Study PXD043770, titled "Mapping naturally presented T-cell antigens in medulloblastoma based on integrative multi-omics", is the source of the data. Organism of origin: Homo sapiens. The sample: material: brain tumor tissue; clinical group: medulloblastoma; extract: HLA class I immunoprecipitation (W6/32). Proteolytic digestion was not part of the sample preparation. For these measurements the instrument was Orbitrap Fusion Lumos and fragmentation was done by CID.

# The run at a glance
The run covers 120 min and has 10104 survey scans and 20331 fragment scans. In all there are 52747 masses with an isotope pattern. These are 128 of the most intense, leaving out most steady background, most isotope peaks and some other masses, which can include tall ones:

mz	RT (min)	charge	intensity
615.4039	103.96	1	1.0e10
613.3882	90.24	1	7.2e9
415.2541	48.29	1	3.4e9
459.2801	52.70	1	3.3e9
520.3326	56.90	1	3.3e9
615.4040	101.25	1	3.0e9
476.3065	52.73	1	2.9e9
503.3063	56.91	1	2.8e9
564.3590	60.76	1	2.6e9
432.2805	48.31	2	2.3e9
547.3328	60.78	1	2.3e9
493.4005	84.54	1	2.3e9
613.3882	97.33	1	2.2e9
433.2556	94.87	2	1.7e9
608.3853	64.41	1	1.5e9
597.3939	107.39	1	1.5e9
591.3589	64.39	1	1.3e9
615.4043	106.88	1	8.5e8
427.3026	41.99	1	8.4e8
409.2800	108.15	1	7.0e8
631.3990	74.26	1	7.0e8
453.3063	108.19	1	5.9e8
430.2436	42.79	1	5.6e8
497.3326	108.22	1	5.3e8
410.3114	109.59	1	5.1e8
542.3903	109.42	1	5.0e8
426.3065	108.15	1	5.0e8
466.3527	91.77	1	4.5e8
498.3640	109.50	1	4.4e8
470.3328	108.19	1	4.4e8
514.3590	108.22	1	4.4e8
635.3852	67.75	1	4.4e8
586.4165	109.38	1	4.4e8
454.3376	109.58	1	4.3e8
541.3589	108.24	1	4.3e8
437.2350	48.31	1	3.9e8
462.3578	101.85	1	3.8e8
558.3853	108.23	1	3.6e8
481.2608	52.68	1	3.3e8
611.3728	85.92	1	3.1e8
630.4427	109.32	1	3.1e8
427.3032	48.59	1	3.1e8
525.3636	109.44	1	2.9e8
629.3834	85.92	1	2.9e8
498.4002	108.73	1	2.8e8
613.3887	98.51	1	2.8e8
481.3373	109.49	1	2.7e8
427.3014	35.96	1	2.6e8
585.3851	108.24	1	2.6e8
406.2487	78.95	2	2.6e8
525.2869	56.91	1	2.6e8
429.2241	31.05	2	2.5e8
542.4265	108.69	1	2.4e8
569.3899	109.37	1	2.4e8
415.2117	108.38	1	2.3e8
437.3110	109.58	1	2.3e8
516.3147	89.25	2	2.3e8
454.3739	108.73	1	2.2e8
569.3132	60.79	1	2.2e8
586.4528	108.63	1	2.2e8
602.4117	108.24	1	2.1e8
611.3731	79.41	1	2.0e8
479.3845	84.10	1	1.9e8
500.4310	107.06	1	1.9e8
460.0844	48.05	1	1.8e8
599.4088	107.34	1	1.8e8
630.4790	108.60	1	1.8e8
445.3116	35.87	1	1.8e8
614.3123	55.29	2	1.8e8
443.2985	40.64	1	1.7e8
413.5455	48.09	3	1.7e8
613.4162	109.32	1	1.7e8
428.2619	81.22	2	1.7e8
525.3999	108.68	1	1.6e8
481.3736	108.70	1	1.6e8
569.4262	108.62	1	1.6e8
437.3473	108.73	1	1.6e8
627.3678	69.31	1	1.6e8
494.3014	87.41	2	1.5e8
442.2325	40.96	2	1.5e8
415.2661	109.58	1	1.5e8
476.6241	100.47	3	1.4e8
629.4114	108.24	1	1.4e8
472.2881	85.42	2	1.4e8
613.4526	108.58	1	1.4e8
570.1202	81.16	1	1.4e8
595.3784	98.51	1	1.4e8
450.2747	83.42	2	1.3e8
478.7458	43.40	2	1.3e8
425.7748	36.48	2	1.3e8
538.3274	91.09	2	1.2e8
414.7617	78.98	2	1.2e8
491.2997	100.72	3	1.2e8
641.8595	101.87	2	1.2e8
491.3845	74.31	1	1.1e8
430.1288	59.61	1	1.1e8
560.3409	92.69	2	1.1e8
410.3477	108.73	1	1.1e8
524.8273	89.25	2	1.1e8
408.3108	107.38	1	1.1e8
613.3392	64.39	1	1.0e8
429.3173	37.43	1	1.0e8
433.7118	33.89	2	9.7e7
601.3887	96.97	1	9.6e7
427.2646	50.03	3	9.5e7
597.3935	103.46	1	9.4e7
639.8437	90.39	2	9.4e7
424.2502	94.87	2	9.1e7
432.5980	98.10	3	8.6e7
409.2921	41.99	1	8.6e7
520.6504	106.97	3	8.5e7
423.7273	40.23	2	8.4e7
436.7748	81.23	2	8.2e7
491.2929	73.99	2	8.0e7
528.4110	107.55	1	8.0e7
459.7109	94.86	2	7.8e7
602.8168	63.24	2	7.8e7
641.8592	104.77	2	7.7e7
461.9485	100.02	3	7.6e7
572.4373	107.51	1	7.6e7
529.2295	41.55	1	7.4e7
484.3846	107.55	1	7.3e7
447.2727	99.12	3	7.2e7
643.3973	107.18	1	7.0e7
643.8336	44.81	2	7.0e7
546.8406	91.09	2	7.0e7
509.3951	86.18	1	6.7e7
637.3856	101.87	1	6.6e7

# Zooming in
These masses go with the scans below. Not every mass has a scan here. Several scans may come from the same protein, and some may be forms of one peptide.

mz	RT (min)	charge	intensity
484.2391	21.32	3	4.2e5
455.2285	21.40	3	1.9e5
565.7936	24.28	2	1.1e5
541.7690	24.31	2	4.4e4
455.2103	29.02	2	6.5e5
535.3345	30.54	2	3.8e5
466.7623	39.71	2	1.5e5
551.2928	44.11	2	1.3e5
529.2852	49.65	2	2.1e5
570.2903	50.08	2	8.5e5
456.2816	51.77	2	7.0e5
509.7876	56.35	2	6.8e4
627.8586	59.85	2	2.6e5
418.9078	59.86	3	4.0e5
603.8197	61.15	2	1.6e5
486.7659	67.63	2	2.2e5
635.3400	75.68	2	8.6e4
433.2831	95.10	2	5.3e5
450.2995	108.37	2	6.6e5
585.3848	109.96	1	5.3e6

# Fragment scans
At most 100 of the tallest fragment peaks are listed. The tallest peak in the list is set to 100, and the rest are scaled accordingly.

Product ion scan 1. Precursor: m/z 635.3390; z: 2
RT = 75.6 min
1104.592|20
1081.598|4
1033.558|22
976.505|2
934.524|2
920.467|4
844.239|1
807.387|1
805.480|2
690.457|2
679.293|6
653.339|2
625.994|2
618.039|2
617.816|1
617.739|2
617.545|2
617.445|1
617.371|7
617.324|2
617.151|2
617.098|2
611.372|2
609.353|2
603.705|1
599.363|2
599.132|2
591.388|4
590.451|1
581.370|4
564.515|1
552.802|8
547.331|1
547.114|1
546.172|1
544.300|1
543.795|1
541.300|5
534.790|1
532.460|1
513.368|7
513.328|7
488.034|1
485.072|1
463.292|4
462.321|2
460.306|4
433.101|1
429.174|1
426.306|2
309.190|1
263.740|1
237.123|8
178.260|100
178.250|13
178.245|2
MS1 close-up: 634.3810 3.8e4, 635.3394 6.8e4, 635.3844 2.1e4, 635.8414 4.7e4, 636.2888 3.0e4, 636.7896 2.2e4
Labelled peaks: y2+ +AF = 237.12 | y4+ +IL = 463.29 | y5+ +K = 591.39 | y6+ +V = 690.46 | y7+ +D = 805.48 | y8+ +E = 934.52 | y9+ +F = 1081.60 | y9++ = 541.30 | b6+ = 679.29 | b7+ +K = 807.39 | b8+ +I = 920.47 | b9+ +L = 1033.56 | b10+ +A = 1104.59 | b10++ = 552.80 | b10-H2O++ = 543.80 | internal KILA = 426.31 | b10-H2O++ isotope = 544.30
Top candidate: STFEDVKILAF
Conf.: firm, 99%
Next best: none
From: tRNA (32-2'-O)-methyltransferase regulator THADA (THADA, Q6YHU6)

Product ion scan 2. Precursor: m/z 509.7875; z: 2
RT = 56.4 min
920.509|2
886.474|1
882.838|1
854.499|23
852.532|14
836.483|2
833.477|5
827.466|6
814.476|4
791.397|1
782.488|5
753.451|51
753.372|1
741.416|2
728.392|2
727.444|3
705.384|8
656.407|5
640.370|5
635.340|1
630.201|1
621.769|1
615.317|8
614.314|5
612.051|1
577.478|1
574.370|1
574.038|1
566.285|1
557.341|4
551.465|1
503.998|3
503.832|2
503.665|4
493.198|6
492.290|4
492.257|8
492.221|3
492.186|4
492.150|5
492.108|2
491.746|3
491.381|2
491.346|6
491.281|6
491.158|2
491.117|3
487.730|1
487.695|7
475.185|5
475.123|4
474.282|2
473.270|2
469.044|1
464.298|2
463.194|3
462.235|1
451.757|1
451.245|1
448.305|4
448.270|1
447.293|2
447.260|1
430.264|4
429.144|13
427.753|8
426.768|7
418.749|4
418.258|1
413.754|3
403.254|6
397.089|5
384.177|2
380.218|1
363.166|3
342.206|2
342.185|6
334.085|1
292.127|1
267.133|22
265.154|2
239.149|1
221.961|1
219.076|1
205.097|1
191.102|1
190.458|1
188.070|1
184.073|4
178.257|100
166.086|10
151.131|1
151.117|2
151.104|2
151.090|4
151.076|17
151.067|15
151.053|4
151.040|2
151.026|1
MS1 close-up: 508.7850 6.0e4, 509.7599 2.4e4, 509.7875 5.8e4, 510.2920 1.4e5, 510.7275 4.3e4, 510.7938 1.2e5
Labelled peaks: y1+ +W = 205.10 | y2+ +S = 292.13 | y3+ +A = 363.17 | y4+ +V = 462.24 | b5+ = 557.34 | b6+ +V = 656.41 | b7+ +A = 727.44 | b8+ +S = 814.48 | y7-H2O++ = 413.75
Top candidate: SSRLLVASW
Conf.: good, 90%
Next best: none
From: Transmembrane protein 176A (TMEM176A, Q96HP8)

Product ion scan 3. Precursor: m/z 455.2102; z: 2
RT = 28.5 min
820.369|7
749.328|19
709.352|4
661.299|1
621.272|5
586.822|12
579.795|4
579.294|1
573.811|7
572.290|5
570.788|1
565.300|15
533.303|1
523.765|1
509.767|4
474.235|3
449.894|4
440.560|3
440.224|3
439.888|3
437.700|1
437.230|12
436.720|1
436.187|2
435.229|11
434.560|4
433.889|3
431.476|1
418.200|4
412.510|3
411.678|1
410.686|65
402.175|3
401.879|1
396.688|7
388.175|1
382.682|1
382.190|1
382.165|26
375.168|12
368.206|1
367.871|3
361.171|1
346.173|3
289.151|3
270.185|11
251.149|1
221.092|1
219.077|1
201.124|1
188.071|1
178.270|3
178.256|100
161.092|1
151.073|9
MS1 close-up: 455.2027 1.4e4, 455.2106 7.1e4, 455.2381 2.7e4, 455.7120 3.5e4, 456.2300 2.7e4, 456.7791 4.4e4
Labelled peaks: y2+ +AA = 161.09 | y3+ +Q = 289.15 | y4+ +M[+15.9949] = 436.19 | y6+ +PQ = 661.30 | b3+ +FTP = 346.17 | b4+ +Q = 474.24 | b5+ +M[+15.9949] = 621.27 | b6+ +Q = 749.33 | b7+ +A = 820.37
Top candidate: FTPQM[+15.9949]QAA
Conf.: good, 90%
Next best: none
From: Hemoglobin subunit delta (HBD, P02042) (or a close relative)

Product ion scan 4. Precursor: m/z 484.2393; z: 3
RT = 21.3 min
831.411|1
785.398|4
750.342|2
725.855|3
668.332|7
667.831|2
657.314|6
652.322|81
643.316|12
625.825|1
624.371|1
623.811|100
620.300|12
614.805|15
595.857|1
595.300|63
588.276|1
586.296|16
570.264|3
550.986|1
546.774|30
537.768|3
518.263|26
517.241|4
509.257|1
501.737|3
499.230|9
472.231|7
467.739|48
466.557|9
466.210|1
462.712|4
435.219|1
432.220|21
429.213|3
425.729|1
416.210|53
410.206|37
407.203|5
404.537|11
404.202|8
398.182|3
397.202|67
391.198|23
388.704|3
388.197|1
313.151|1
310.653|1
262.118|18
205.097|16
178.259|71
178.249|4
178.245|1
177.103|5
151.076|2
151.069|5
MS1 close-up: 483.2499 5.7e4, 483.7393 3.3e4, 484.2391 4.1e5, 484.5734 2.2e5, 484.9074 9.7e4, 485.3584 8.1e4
Labelled peaks: y6+ = 620.30 | y6++ = 310.65 | y7++ +R = 388.70 | y8++ +S = 432.22 | y9++ +A = 467.74 | y10++ +T = 518.26 | y11++ +G = 546.77 | y12++ +P = 595.30 | y12+++ = 397.20 | y13++ +G = 623.81 | y14++ +G = 652.32 | y14+++ = 435.22 | b2+ +FG = 205.10 | b3+ +G = 262.12 | b6+ +PGT = 517.24 | b7+ +A = 588.28 | b9+ +SR = 831.41 | b9++ = 416.21 | y10-H2O++ = 509.26 | y11-H2O++ = 537.77 | y12-H2O++ = 586.30 | y13-H2O++ = 614.81 | y14-H2O++ = 643.32 | b5-H2O+ = 398.18 | b6-H2O+ = 499.23 | b7-H2O+ = 570.26 | b9-H2O++ = 407.20 | a2+ = 177.10 | precursor++ = 725.86 | internal GPGT = 313.15
Top candidate: FGGPGTASRPSSSRS
Conf.: firm, 99%
Next best: none
From: Vimentin (VIM, P08670)

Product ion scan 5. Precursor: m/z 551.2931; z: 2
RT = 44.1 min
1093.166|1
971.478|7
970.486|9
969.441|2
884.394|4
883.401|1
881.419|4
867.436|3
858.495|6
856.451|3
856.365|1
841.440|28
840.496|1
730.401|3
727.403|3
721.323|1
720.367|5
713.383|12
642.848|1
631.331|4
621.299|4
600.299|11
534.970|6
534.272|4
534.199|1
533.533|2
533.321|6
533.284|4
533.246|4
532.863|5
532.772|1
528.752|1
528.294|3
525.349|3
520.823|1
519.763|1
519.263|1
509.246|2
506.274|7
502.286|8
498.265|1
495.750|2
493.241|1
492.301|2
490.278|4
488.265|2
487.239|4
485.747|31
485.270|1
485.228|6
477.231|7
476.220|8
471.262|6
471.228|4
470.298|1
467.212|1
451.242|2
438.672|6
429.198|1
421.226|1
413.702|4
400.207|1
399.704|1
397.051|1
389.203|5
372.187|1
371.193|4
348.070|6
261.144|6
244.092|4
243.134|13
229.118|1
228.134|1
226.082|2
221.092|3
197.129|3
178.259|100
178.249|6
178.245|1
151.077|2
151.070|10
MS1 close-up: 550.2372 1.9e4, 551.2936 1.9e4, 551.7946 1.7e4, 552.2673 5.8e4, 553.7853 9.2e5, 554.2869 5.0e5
Labelled peaks: y2+ +EL = 261.14 | y3+ +Q = 389.20 | y4+ +L = 502.29 | y5+ +E = 631.33 | y6+ +V = 730.40 | y7+ +K = 858.50 | b2+ +NE = 244.09 | b3+ +K = 372.19 | b4+ +V = 471.26 | b5+ +E = 600.30 | b6+ +L = 713.38 | b7+ +Q = 841.44 | b7++ = 421.23 | b8+ +E = 970.49 | b8++ = 485.75 | y2-H2O+ = 243.13 | y3-H2O+ = 371.19 | b2-H2O+ = 226.08 | b8-NH3++ = 477.23 | internal KVEL = 470.30
Top candidate: NEKVELQEL
Conf.: firm, 99%
Next best: none
From: Vimentin (VIM, P08670) (or a close relative)

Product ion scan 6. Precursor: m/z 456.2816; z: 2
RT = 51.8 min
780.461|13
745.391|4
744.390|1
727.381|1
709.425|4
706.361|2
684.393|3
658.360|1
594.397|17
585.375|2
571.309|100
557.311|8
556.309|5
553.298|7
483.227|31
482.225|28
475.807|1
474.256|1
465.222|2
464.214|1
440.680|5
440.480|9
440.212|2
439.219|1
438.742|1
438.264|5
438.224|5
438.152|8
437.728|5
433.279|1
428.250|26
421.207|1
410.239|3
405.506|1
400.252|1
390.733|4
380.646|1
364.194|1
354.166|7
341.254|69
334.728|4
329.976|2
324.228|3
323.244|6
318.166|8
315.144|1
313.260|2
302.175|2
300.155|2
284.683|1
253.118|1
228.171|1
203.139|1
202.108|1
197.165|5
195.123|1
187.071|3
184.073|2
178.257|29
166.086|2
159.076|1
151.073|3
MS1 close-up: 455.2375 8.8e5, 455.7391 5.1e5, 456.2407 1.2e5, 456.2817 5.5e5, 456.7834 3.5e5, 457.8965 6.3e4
Labelled peaks: y2+ +AL = 203.14 | y3+ +D = 318.17 | y5+ +GV = 474.26 | y6+ +P = 571.31 | y7+ +L = 684.39 | b2+ +KV = 228.17 | b3+ +L = 341.25 | b6+ +PGV = 594.40 | b7+ +D = 709.43 | b8+ +A = 780.46 | b8++ = 390.73 | y3-H2O+ = 300.16 | y6-H2O+ = 553.30 | b3-H2O+ = 323.24 | b3-NH3+ = 324.23 | a3+ = 313.26 | internal DA-CO = 159.08 | internal DA = 187.07 | internal PGVDA = 440.21
Top candidate: KVLPGVDAL
Conf.: firm, 99%
Next best: none
From: Phosphoglycerate kinase 1 (PGK1, P00558)
Another precursor seems to contribute: VSAGIQTSF (2+, m/z 455.24): y1+ = 166.09 | y2+ = 253.12 | y3+ = 354.17 | b5+ = 428.25 | y4+ = 482.23 | b6+ = 556.31 | b8+ = 744.39

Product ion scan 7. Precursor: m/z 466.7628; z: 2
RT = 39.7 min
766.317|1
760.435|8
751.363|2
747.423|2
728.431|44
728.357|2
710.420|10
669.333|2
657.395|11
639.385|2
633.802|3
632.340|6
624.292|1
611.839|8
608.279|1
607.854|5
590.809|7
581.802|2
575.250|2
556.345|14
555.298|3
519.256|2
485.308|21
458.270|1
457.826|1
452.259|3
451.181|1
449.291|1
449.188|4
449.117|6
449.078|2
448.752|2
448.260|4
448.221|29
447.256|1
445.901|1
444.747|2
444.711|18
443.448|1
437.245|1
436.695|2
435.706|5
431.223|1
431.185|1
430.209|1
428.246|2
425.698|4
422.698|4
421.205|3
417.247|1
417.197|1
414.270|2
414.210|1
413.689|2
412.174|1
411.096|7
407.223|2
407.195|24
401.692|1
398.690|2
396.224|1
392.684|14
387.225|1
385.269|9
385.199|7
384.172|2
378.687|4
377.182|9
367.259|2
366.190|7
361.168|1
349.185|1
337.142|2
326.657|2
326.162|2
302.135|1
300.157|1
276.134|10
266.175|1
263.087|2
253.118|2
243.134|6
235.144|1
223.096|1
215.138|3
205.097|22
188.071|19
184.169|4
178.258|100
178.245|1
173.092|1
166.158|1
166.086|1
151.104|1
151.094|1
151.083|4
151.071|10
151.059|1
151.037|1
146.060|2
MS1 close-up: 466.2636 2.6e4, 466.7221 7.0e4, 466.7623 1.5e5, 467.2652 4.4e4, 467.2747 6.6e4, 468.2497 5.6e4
Labelled peaks: y1+ +W = 205.10 | y2+ +A = 276.13 | y3+ +T = 377.18 | y4+ +A = 448.22 | y5+ +A = 519.26 | y6+ +I = 632.34 | y7+ +K = 760.44 | b2+ +AT = 173.09 | b4+ +KI = 414.27 | b5+ +A = 485.31 | b6+ +A = 556.35 | b7+ +T = 657.40 | b8+ +A = 728.43 | y4-H2O+ = 430.21 | b7-H2O+ = 639.39 | b8-H2O+ = 710.42
Top candidate: ATKIAATAW
Conf.: firm, 99%
Next best: none
From: Laminin subunit gamma-3 (LAMC3, Q9Y6N6)

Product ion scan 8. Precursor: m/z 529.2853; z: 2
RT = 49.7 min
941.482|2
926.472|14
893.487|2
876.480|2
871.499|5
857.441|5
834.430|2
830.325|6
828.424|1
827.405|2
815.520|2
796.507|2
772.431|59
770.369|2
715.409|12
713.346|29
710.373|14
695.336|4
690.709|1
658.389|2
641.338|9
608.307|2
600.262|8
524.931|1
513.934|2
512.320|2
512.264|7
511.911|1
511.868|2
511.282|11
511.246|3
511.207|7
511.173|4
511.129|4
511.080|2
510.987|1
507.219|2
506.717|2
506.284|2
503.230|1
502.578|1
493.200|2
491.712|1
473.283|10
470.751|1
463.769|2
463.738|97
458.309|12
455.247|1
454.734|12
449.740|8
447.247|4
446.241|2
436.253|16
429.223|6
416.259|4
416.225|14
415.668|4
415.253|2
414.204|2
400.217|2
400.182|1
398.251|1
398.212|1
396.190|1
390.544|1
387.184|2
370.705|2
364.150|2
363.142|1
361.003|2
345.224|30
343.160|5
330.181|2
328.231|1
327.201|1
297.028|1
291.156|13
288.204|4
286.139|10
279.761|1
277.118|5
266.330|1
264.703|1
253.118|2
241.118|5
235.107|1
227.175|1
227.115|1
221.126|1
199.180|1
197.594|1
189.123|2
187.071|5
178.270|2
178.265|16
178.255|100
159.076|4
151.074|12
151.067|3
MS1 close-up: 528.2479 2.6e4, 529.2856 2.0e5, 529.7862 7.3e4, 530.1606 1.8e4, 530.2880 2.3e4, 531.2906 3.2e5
Labelled peaks: y2+ +RL = 288.20 | y3+ +G = 345.22 | y4+ +L = 458.31 | y6+ +EA = 658.39 | y7+ +G = 715.41 | y8+ +G = 772.43 | y9+ +V = 871.50 | y9++ = 436.25 | b2+ +DA = 187.07 | b3+ +V = 286.14 | b4+ +G = 343.16 | b5+ +G = 400.18 | b7+ +EA = 600.26 | b8+ +L = 713.35 | b9+ +G = 770.37 | b10+ +R = 926.47 | b10++ = 463.74 | y5-NH3+ = 512.32 | b8-H2O+ = 695.34 | b10-H2O++ = 454.73 | a2+ = 159.08 | internal ALGR = 398.25
Top candidate: DAVGGEALGRL
Conf.: firm, 99%
Next best: none
From: Hemoglobin subunit delta (HBD, P02042) (or a close relative)

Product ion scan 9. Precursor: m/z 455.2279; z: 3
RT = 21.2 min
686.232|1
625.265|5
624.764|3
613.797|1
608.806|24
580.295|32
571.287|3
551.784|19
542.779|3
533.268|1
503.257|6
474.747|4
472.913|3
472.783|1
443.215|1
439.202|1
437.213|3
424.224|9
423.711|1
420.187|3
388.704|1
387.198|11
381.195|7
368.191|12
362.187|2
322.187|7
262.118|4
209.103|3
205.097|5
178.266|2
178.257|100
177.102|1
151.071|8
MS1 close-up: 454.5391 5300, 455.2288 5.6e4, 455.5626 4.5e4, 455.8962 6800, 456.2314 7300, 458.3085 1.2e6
Relative to scan 4, this peptide measures about 87.03 Da lighter. The peaks in common include scan 4's b2+ and b3+. Shifted by that mass, divided by the ion's charge: scan 4's y6+ to 533.27 (y5+ here), y8++ to 388.70 (y7++ here), y9++ to 424.22 (y8++ here), y10++ to 474.75 (y9++ here), y11++ to 503.26 (y10++ here).
Labelled peaks: y5+ = 533.27 | y7++ +SR = 388.70 | y8++ +A = 424.22 | y9++ +T = 474.75 | y10++ +G = 503.26 | y11++ +P = 551.78 | y11+++ = 368.19 | y12++ +G = 580.30 | y12+++ = 387.20 | y13++ +G = 608.81 | b2+ +FG = 205.10 | b3+ +G = 262.12 | y11-H2O++ = 542.78 | y12-H2O++ = 571.29 | a2+ = 177.10
Top candidate: FGGPGTASRPSSSR
Conf.: firm, 99%
Next best: none
From: Vimentin (VIM, P08670)

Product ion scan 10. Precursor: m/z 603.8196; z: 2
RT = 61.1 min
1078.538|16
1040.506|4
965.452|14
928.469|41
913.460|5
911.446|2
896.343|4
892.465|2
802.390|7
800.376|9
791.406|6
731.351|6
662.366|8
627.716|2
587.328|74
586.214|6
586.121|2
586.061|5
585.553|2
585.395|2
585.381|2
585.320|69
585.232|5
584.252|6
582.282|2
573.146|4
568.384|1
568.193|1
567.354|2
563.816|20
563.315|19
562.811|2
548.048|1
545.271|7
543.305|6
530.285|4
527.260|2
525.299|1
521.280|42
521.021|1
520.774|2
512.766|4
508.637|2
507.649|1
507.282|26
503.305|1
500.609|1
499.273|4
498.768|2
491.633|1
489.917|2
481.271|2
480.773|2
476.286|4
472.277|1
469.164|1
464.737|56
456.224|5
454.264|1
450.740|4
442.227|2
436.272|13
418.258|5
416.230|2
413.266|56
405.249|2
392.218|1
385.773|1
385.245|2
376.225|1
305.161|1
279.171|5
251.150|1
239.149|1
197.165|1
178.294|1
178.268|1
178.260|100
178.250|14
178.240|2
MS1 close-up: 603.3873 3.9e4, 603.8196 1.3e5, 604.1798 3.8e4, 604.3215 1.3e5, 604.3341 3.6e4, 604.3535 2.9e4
Labelled peaks: y2+ +IF = 279.17 | y3+ +H = 416.23 | y4+ +E = 545.27 | y5+ +W = 731.35 | y6+ +A = 802.39 | y7+ +Y = 965.45 | y8+ +L = 1078.54 | b3+ +KLY = 405.25 | b4+ +A = 476.29 | b5+ +W = 662.37 | b6+ +E = 791.41 | b7+ +H = 928.47 | b7++ = 464.74 | b8++ +I = 521.28 | y4-H2O+ = 527.26 | b7-NH3+ = 911.45 | b7-NH3++ = 456.22 | b8-NH3++ = 512.77
Top candidate: KLYAWEHIF
Conf.: firm, 99%
Next best: none
From: ATP-binding cassette sub-family C member 9 (ABCC9, O60706)

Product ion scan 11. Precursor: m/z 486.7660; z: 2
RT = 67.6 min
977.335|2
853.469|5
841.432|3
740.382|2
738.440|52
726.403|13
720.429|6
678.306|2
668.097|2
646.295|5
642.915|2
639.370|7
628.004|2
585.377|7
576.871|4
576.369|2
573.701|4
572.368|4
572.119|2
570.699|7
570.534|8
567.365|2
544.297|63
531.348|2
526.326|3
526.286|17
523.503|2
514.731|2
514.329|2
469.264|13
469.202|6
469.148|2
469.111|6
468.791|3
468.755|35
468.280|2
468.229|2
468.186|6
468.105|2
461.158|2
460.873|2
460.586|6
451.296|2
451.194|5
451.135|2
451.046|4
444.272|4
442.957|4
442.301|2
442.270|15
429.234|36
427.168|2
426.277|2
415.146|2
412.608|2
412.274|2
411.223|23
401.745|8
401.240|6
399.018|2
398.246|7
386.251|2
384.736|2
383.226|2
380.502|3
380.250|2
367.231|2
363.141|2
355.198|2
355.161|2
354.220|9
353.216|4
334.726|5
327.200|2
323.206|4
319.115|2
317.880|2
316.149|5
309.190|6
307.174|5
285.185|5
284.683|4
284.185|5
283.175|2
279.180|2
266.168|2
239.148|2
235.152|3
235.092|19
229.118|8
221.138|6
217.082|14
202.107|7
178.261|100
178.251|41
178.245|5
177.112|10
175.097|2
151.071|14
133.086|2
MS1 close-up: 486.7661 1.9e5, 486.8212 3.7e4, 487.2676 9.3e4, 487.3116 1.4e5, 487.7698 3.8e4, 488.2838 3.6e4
Labelled peaks: y2+ +DT = 235.09 | y5+ +PLV = 544.30 | b2+ +LD = 229.12 | b3+ +S = 316.15 | b4+ +L = 429.23 | b5+ +P = 526.29 | b6+ +L = 639.37 | b7+ +V = 738.44 | b8+ +D = 853.47 | y2-H2O+ = 217.08 | y7-H2O+ = 726.40 | y8-H2O+ = 841.43 | b4-H2O+ = 411.22 | b7-H2O+ = 720.43 | a4+ = 401.24
Top candidate: LDSLPLVDT
Conf.: firm, 99%
Next best: none
From: Vimentin (VIM, P08670)

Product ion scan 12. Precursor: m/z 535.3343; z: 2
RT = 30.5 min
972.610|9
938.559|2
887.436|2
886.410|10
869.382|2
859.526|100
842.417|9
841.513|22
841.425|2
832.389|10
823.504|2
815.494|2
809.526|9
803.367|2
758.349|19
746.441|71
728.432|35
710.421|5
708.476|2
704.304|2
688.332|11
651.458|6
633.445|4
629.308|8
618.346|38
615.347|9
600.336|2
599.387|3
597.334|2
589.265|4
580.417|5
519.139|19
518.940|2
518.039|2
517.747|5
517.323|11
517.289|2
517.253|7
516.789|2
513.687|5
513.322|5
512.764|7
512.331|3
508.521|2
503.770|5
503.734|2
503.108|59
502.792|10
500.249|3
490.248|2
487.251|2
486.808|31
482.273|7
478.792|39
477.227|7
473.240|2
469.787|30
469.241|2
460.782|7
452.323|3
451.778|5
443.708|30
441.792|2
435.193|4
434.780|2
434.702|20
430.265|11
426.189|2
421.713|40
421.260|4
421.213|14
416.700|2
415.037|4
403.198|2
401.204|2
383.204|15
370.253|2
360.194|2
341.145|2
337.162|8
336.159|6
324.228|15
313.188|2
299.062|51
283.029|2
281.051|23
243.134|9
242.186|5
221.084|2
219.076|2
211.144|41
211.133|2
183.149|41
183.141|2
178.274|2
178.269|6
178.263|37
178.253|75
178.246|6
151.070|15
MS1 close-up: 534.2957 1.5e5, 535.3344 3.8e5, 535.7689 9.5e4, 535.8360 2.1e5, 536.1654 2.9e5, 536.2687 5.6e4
Labelled peaks: y5+ = 490.25 | y6+ +K = 618.35 | y7+ +K = 746.44 | y8+ +I = 859.53 | y8++ = 430.27 | y9+ +L = 972.61 | y9++ = 486.81 | b2+ +PL = 211.14 | b3+ +I = 324.23 | b4+ +K = 452.32 | b5+ +K = 580.42 | b6+ +A = 651.46 | b7+ +G = 708.48 | b8+ +T = 809.53 | b9+ +E = 938.56 | b9++ = 469.79 | y2-H2O+ = 243.13 | y4-H2O+ = 401.20 | y6-H2O+ = 600.34 | y7-H2O+ = 728.43 | y8-H2O+ = 841.51 | y8-H2O++ = 421.26 | b6-H2O+ = 633.45 | b9-H2O++ = 460.78 | a2+ = 183.15 | internal IK = 242.19
Top candidate: PLIKKAGTEL
Conf.: firm, 99%
Next best: none
From: Apolipoprotein A-II (APOA2, P02652)

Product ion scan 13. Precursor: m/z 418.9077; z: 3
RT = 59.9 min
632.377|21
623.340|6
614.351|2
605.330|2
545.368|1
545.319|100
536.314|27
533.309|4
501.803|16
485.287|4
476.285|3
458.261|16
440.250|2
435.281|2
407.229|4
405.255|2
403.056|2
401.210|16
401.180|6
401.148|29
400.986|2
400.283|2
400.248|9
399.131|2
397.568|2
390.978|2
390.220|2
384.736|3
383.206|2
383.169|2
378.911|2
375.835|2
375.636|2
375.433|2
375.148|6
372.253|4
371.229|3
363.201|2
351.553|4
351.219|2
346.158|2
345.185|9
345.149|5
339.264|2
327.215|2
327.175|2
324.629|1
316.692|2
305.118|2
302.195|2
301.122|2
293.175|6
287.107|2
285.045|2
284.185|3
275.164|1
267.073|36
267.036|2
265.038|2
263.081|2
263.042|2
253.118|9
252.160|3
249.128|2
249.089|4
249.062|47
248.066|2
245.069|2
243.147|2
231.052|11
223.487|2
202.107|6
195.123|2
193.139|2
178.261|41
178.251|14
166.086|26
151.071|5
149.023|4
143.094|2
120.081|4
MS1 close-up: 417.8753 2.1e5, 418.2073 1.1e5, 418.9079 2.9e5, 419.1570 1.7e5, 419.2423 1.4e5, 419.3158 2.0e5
Labelled peaks: y1+ +F = 166.09 | y2+ +S = 253.12 | y5+ +KEL = 623.34 | y7++ +GV = 390.22 | b3+ +KSF = 363.20 | b4+ +L = 476.29 | b5+ +G = 533.31 | b6+ +V = 632.38 | b6++ = 316.69 | b9++ +KEL = 501.80 | b10++ +S = 545.32 | y5-H2O+ = 605.33 | b10-H2O++ = 536.31 | internal KEL = 371.23 | internal KELS = 458.26 | immonium F = 120.08
Top candidate: KSFLGVKELSF
Conf.: firm, 99%
Next best: none
From: Paired amphipathic helix protein Sin3b (SIN3B, O75182)

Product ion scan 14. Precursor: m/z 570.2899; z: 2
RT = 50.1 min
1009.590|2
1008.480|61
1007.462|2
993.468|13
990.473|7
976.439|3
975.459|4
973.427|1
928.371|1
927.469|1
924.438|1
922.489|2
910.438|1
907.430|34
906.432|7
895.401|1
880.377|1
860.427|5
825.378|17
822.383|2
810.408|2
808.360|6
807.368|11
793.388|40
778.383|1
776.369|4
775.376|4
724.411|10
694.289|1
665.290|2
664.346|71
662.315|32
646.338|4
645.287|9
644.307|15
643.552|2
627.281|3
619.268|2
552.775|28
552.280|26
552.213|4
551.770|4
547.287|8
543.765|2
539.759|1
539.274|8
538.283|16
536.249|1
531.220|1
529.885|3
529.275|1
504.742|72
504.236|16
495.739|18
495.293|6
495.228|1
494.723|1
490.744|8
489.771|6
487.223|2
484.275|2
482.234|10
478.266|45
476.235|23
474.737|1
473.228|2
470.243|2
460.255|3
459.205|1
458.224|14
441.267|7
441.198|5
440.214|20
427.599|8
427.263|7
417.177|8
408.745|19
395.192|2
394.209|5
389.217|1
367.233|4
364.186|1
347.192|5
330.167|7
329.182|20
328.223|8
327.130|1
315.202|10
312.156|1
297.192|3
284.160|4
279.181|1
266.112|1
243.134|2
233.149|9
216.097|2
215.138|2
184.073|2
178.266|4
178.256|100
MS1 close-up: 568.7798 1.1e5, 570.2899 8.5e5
Labelled peaks: y2+ +TL = 233.15 | y3+ +N = 347.19 | y4+ +E = 476.24 | y5+ +W = 662.32 | y6+ +Y = 825.38 | y7+ +V = 924.44 | b3+ +KSV = 315.20 | b4+ +Y = 478.27 | b5+ +W = 664.35 | b6+ +E = 793.39 | b7+ +N = 907.43 | b8+ +T = 1008.48 | b8++ = 504.74 | y2-H2O+ = 215.14 | y3-H2O+ = 329.18 | y3-NH3+ = 330.17 | y4-H2O+ = 458.22 | y4-NH3+ = 459.21 | y5-H2O+ = 644.31 | y5-NH3+ = 645.29 | y6-H2O+ = 807.37 | y7-H2O+ = 906.43 | y8-H2O+ = 993.47 | b3-H2O+ = 297.19 | b4-H2O+ = 460.26 | b5-H2O+ = 646.34 | b6-H2O+ = 775.38 | b8-H2O+ = 990.47 | b8-H2O++ = 495.74 | internal NT = 216.10 | internal WENT = 531.22 | internal SVYW = 536.25
Top candidate: KSVYWENTL
Conf.: firm, 99%
Next best: none
From: Nuclear pore complex protein Nup107 (NUP107, P57740)

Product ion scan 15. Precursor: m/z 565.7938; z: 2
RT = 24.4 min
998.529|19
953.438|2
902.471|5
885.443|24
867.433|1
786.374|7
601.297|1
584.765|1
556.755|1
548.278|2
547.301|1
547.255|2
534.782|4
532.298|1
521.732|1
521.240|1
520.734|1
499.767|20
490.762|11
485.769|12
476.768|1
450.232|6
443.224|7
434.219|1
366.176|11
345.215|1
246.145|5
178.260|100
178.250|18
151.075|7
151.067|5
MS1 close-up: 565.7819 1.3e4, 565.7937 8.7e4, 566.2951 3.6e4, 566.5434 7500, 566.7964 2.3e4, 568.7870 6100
Labelled peaks: y2+ +IN = 246.15 | y3+ +V = 345.22 | y8+ = 902.47 | b5+ = 601.30 | b7+ +GQ = 786.37 | b8+ +V = 885.44 | b8++ = 443.22 | b9+ +I = 998.53 | b9++ = 499.77 | b8-H2O+ = 867.43 | b8-H2O++ = 434.22 | b9-H2O++ = 490.76
Top candidate: VETRDGQVIN
Conf.: firm, 99%
Next best: none
From: Vimentin (VIM, P08670)

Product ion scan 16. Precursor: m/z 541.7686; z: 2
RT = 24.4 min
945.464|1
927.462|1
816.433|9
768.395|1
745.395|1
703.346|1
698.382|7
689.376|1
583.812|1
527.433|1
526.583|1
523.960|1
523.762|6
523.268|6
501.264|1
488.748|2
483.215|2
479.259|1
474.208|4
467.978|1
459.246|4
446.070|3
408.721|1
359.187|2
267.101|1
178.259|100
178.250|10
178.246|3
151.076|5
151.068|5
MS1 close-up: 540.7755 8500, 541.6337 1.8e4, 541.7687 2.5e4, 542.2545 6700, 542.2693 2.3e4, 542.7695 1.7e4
Labelled peaks: y2+ +TM[+15.9949] = 267.10 | y6+ = 703.35 | y8+ +EL = 945.46 | b4+ = 479.26 | b6++ +TH = 359.19 | b7+ +V = 816.43 | b7++ = 408.72 | b8++ +T = 459.25 | y8-H2O+ = 927.46
Top candidate: HELVTHVTM[+15.9949]
Conf.: good, 90%
Next best: none
From: Zinc finger protein ZIC 3 (ZIC3, O60481)

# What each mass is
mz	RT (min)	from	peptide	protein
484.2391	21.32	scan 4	FGGPGTASRPSSSRS	VIM
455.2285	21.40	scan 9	FGGPGTASRPSSSR	VIM
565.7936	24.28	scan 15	VETRDGQVIN	VIM
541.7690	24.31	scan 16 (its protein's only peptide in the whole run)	HELVTHVTM[+15.9949]	ZIC3 (rests on one peptide)
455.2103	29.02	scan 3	FTPQM[+15.9949]QAA	HBD (or a close relative)
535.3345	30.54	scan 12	PLIKKAGTEL	APOA2
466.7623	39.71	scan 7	ATKIAATAW	LAMC3
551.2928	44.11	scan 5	NEKVELQEL	VIM (or a close relative)
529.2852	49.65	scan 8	DAVGGEALGRL	HBD (or a close relative)
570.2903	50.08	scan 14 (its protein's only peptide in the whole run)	KSVYWENTL	NUP107 (rests on one peptide)
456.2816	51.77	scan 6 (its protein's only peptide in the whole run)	KVLPGVDAL	PGK1 (rests on one peptide)
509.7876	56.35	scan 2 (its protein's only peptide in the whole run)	SSRLLVASW	TMEM176A (rests on one peptide)
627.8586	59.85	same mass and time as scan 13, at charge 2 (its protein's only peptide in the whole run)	KSFLGVKELSF	SIN3B (rests on one peptide)
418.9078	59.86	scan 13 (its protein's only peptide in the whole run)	KSFLGVKELSF	SIN3B (rests on one peptide)
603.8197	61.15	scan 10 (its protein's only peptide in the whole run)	KLYAWEHIF	ABCC9 (rests on one peptide)
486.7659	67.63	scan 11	LDSLPLVDT	VIM
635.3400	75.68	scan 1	STFEDVKILAF	THADA
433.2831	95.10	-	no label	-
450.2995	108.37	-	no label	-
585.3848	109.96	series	probably an ethoxylated polymer, one of a series 44.026 Da apart in neutral mass	-

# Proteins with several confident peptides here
- Scans 3 and 8: 2 peptides of Hemoglobin subunit delta (HBD, P02042). These scans cover residues 22-32 and 123-130 of its 147 residues.
- Scans 4, 5, 9, 11 and 15: 5 peptides of Vimentin (VIM, P08670). These scans cover residues 15-29, 102-110, 428-436 and 447-456 of its 466 residues. 1 of the peptides could also come from a close relative.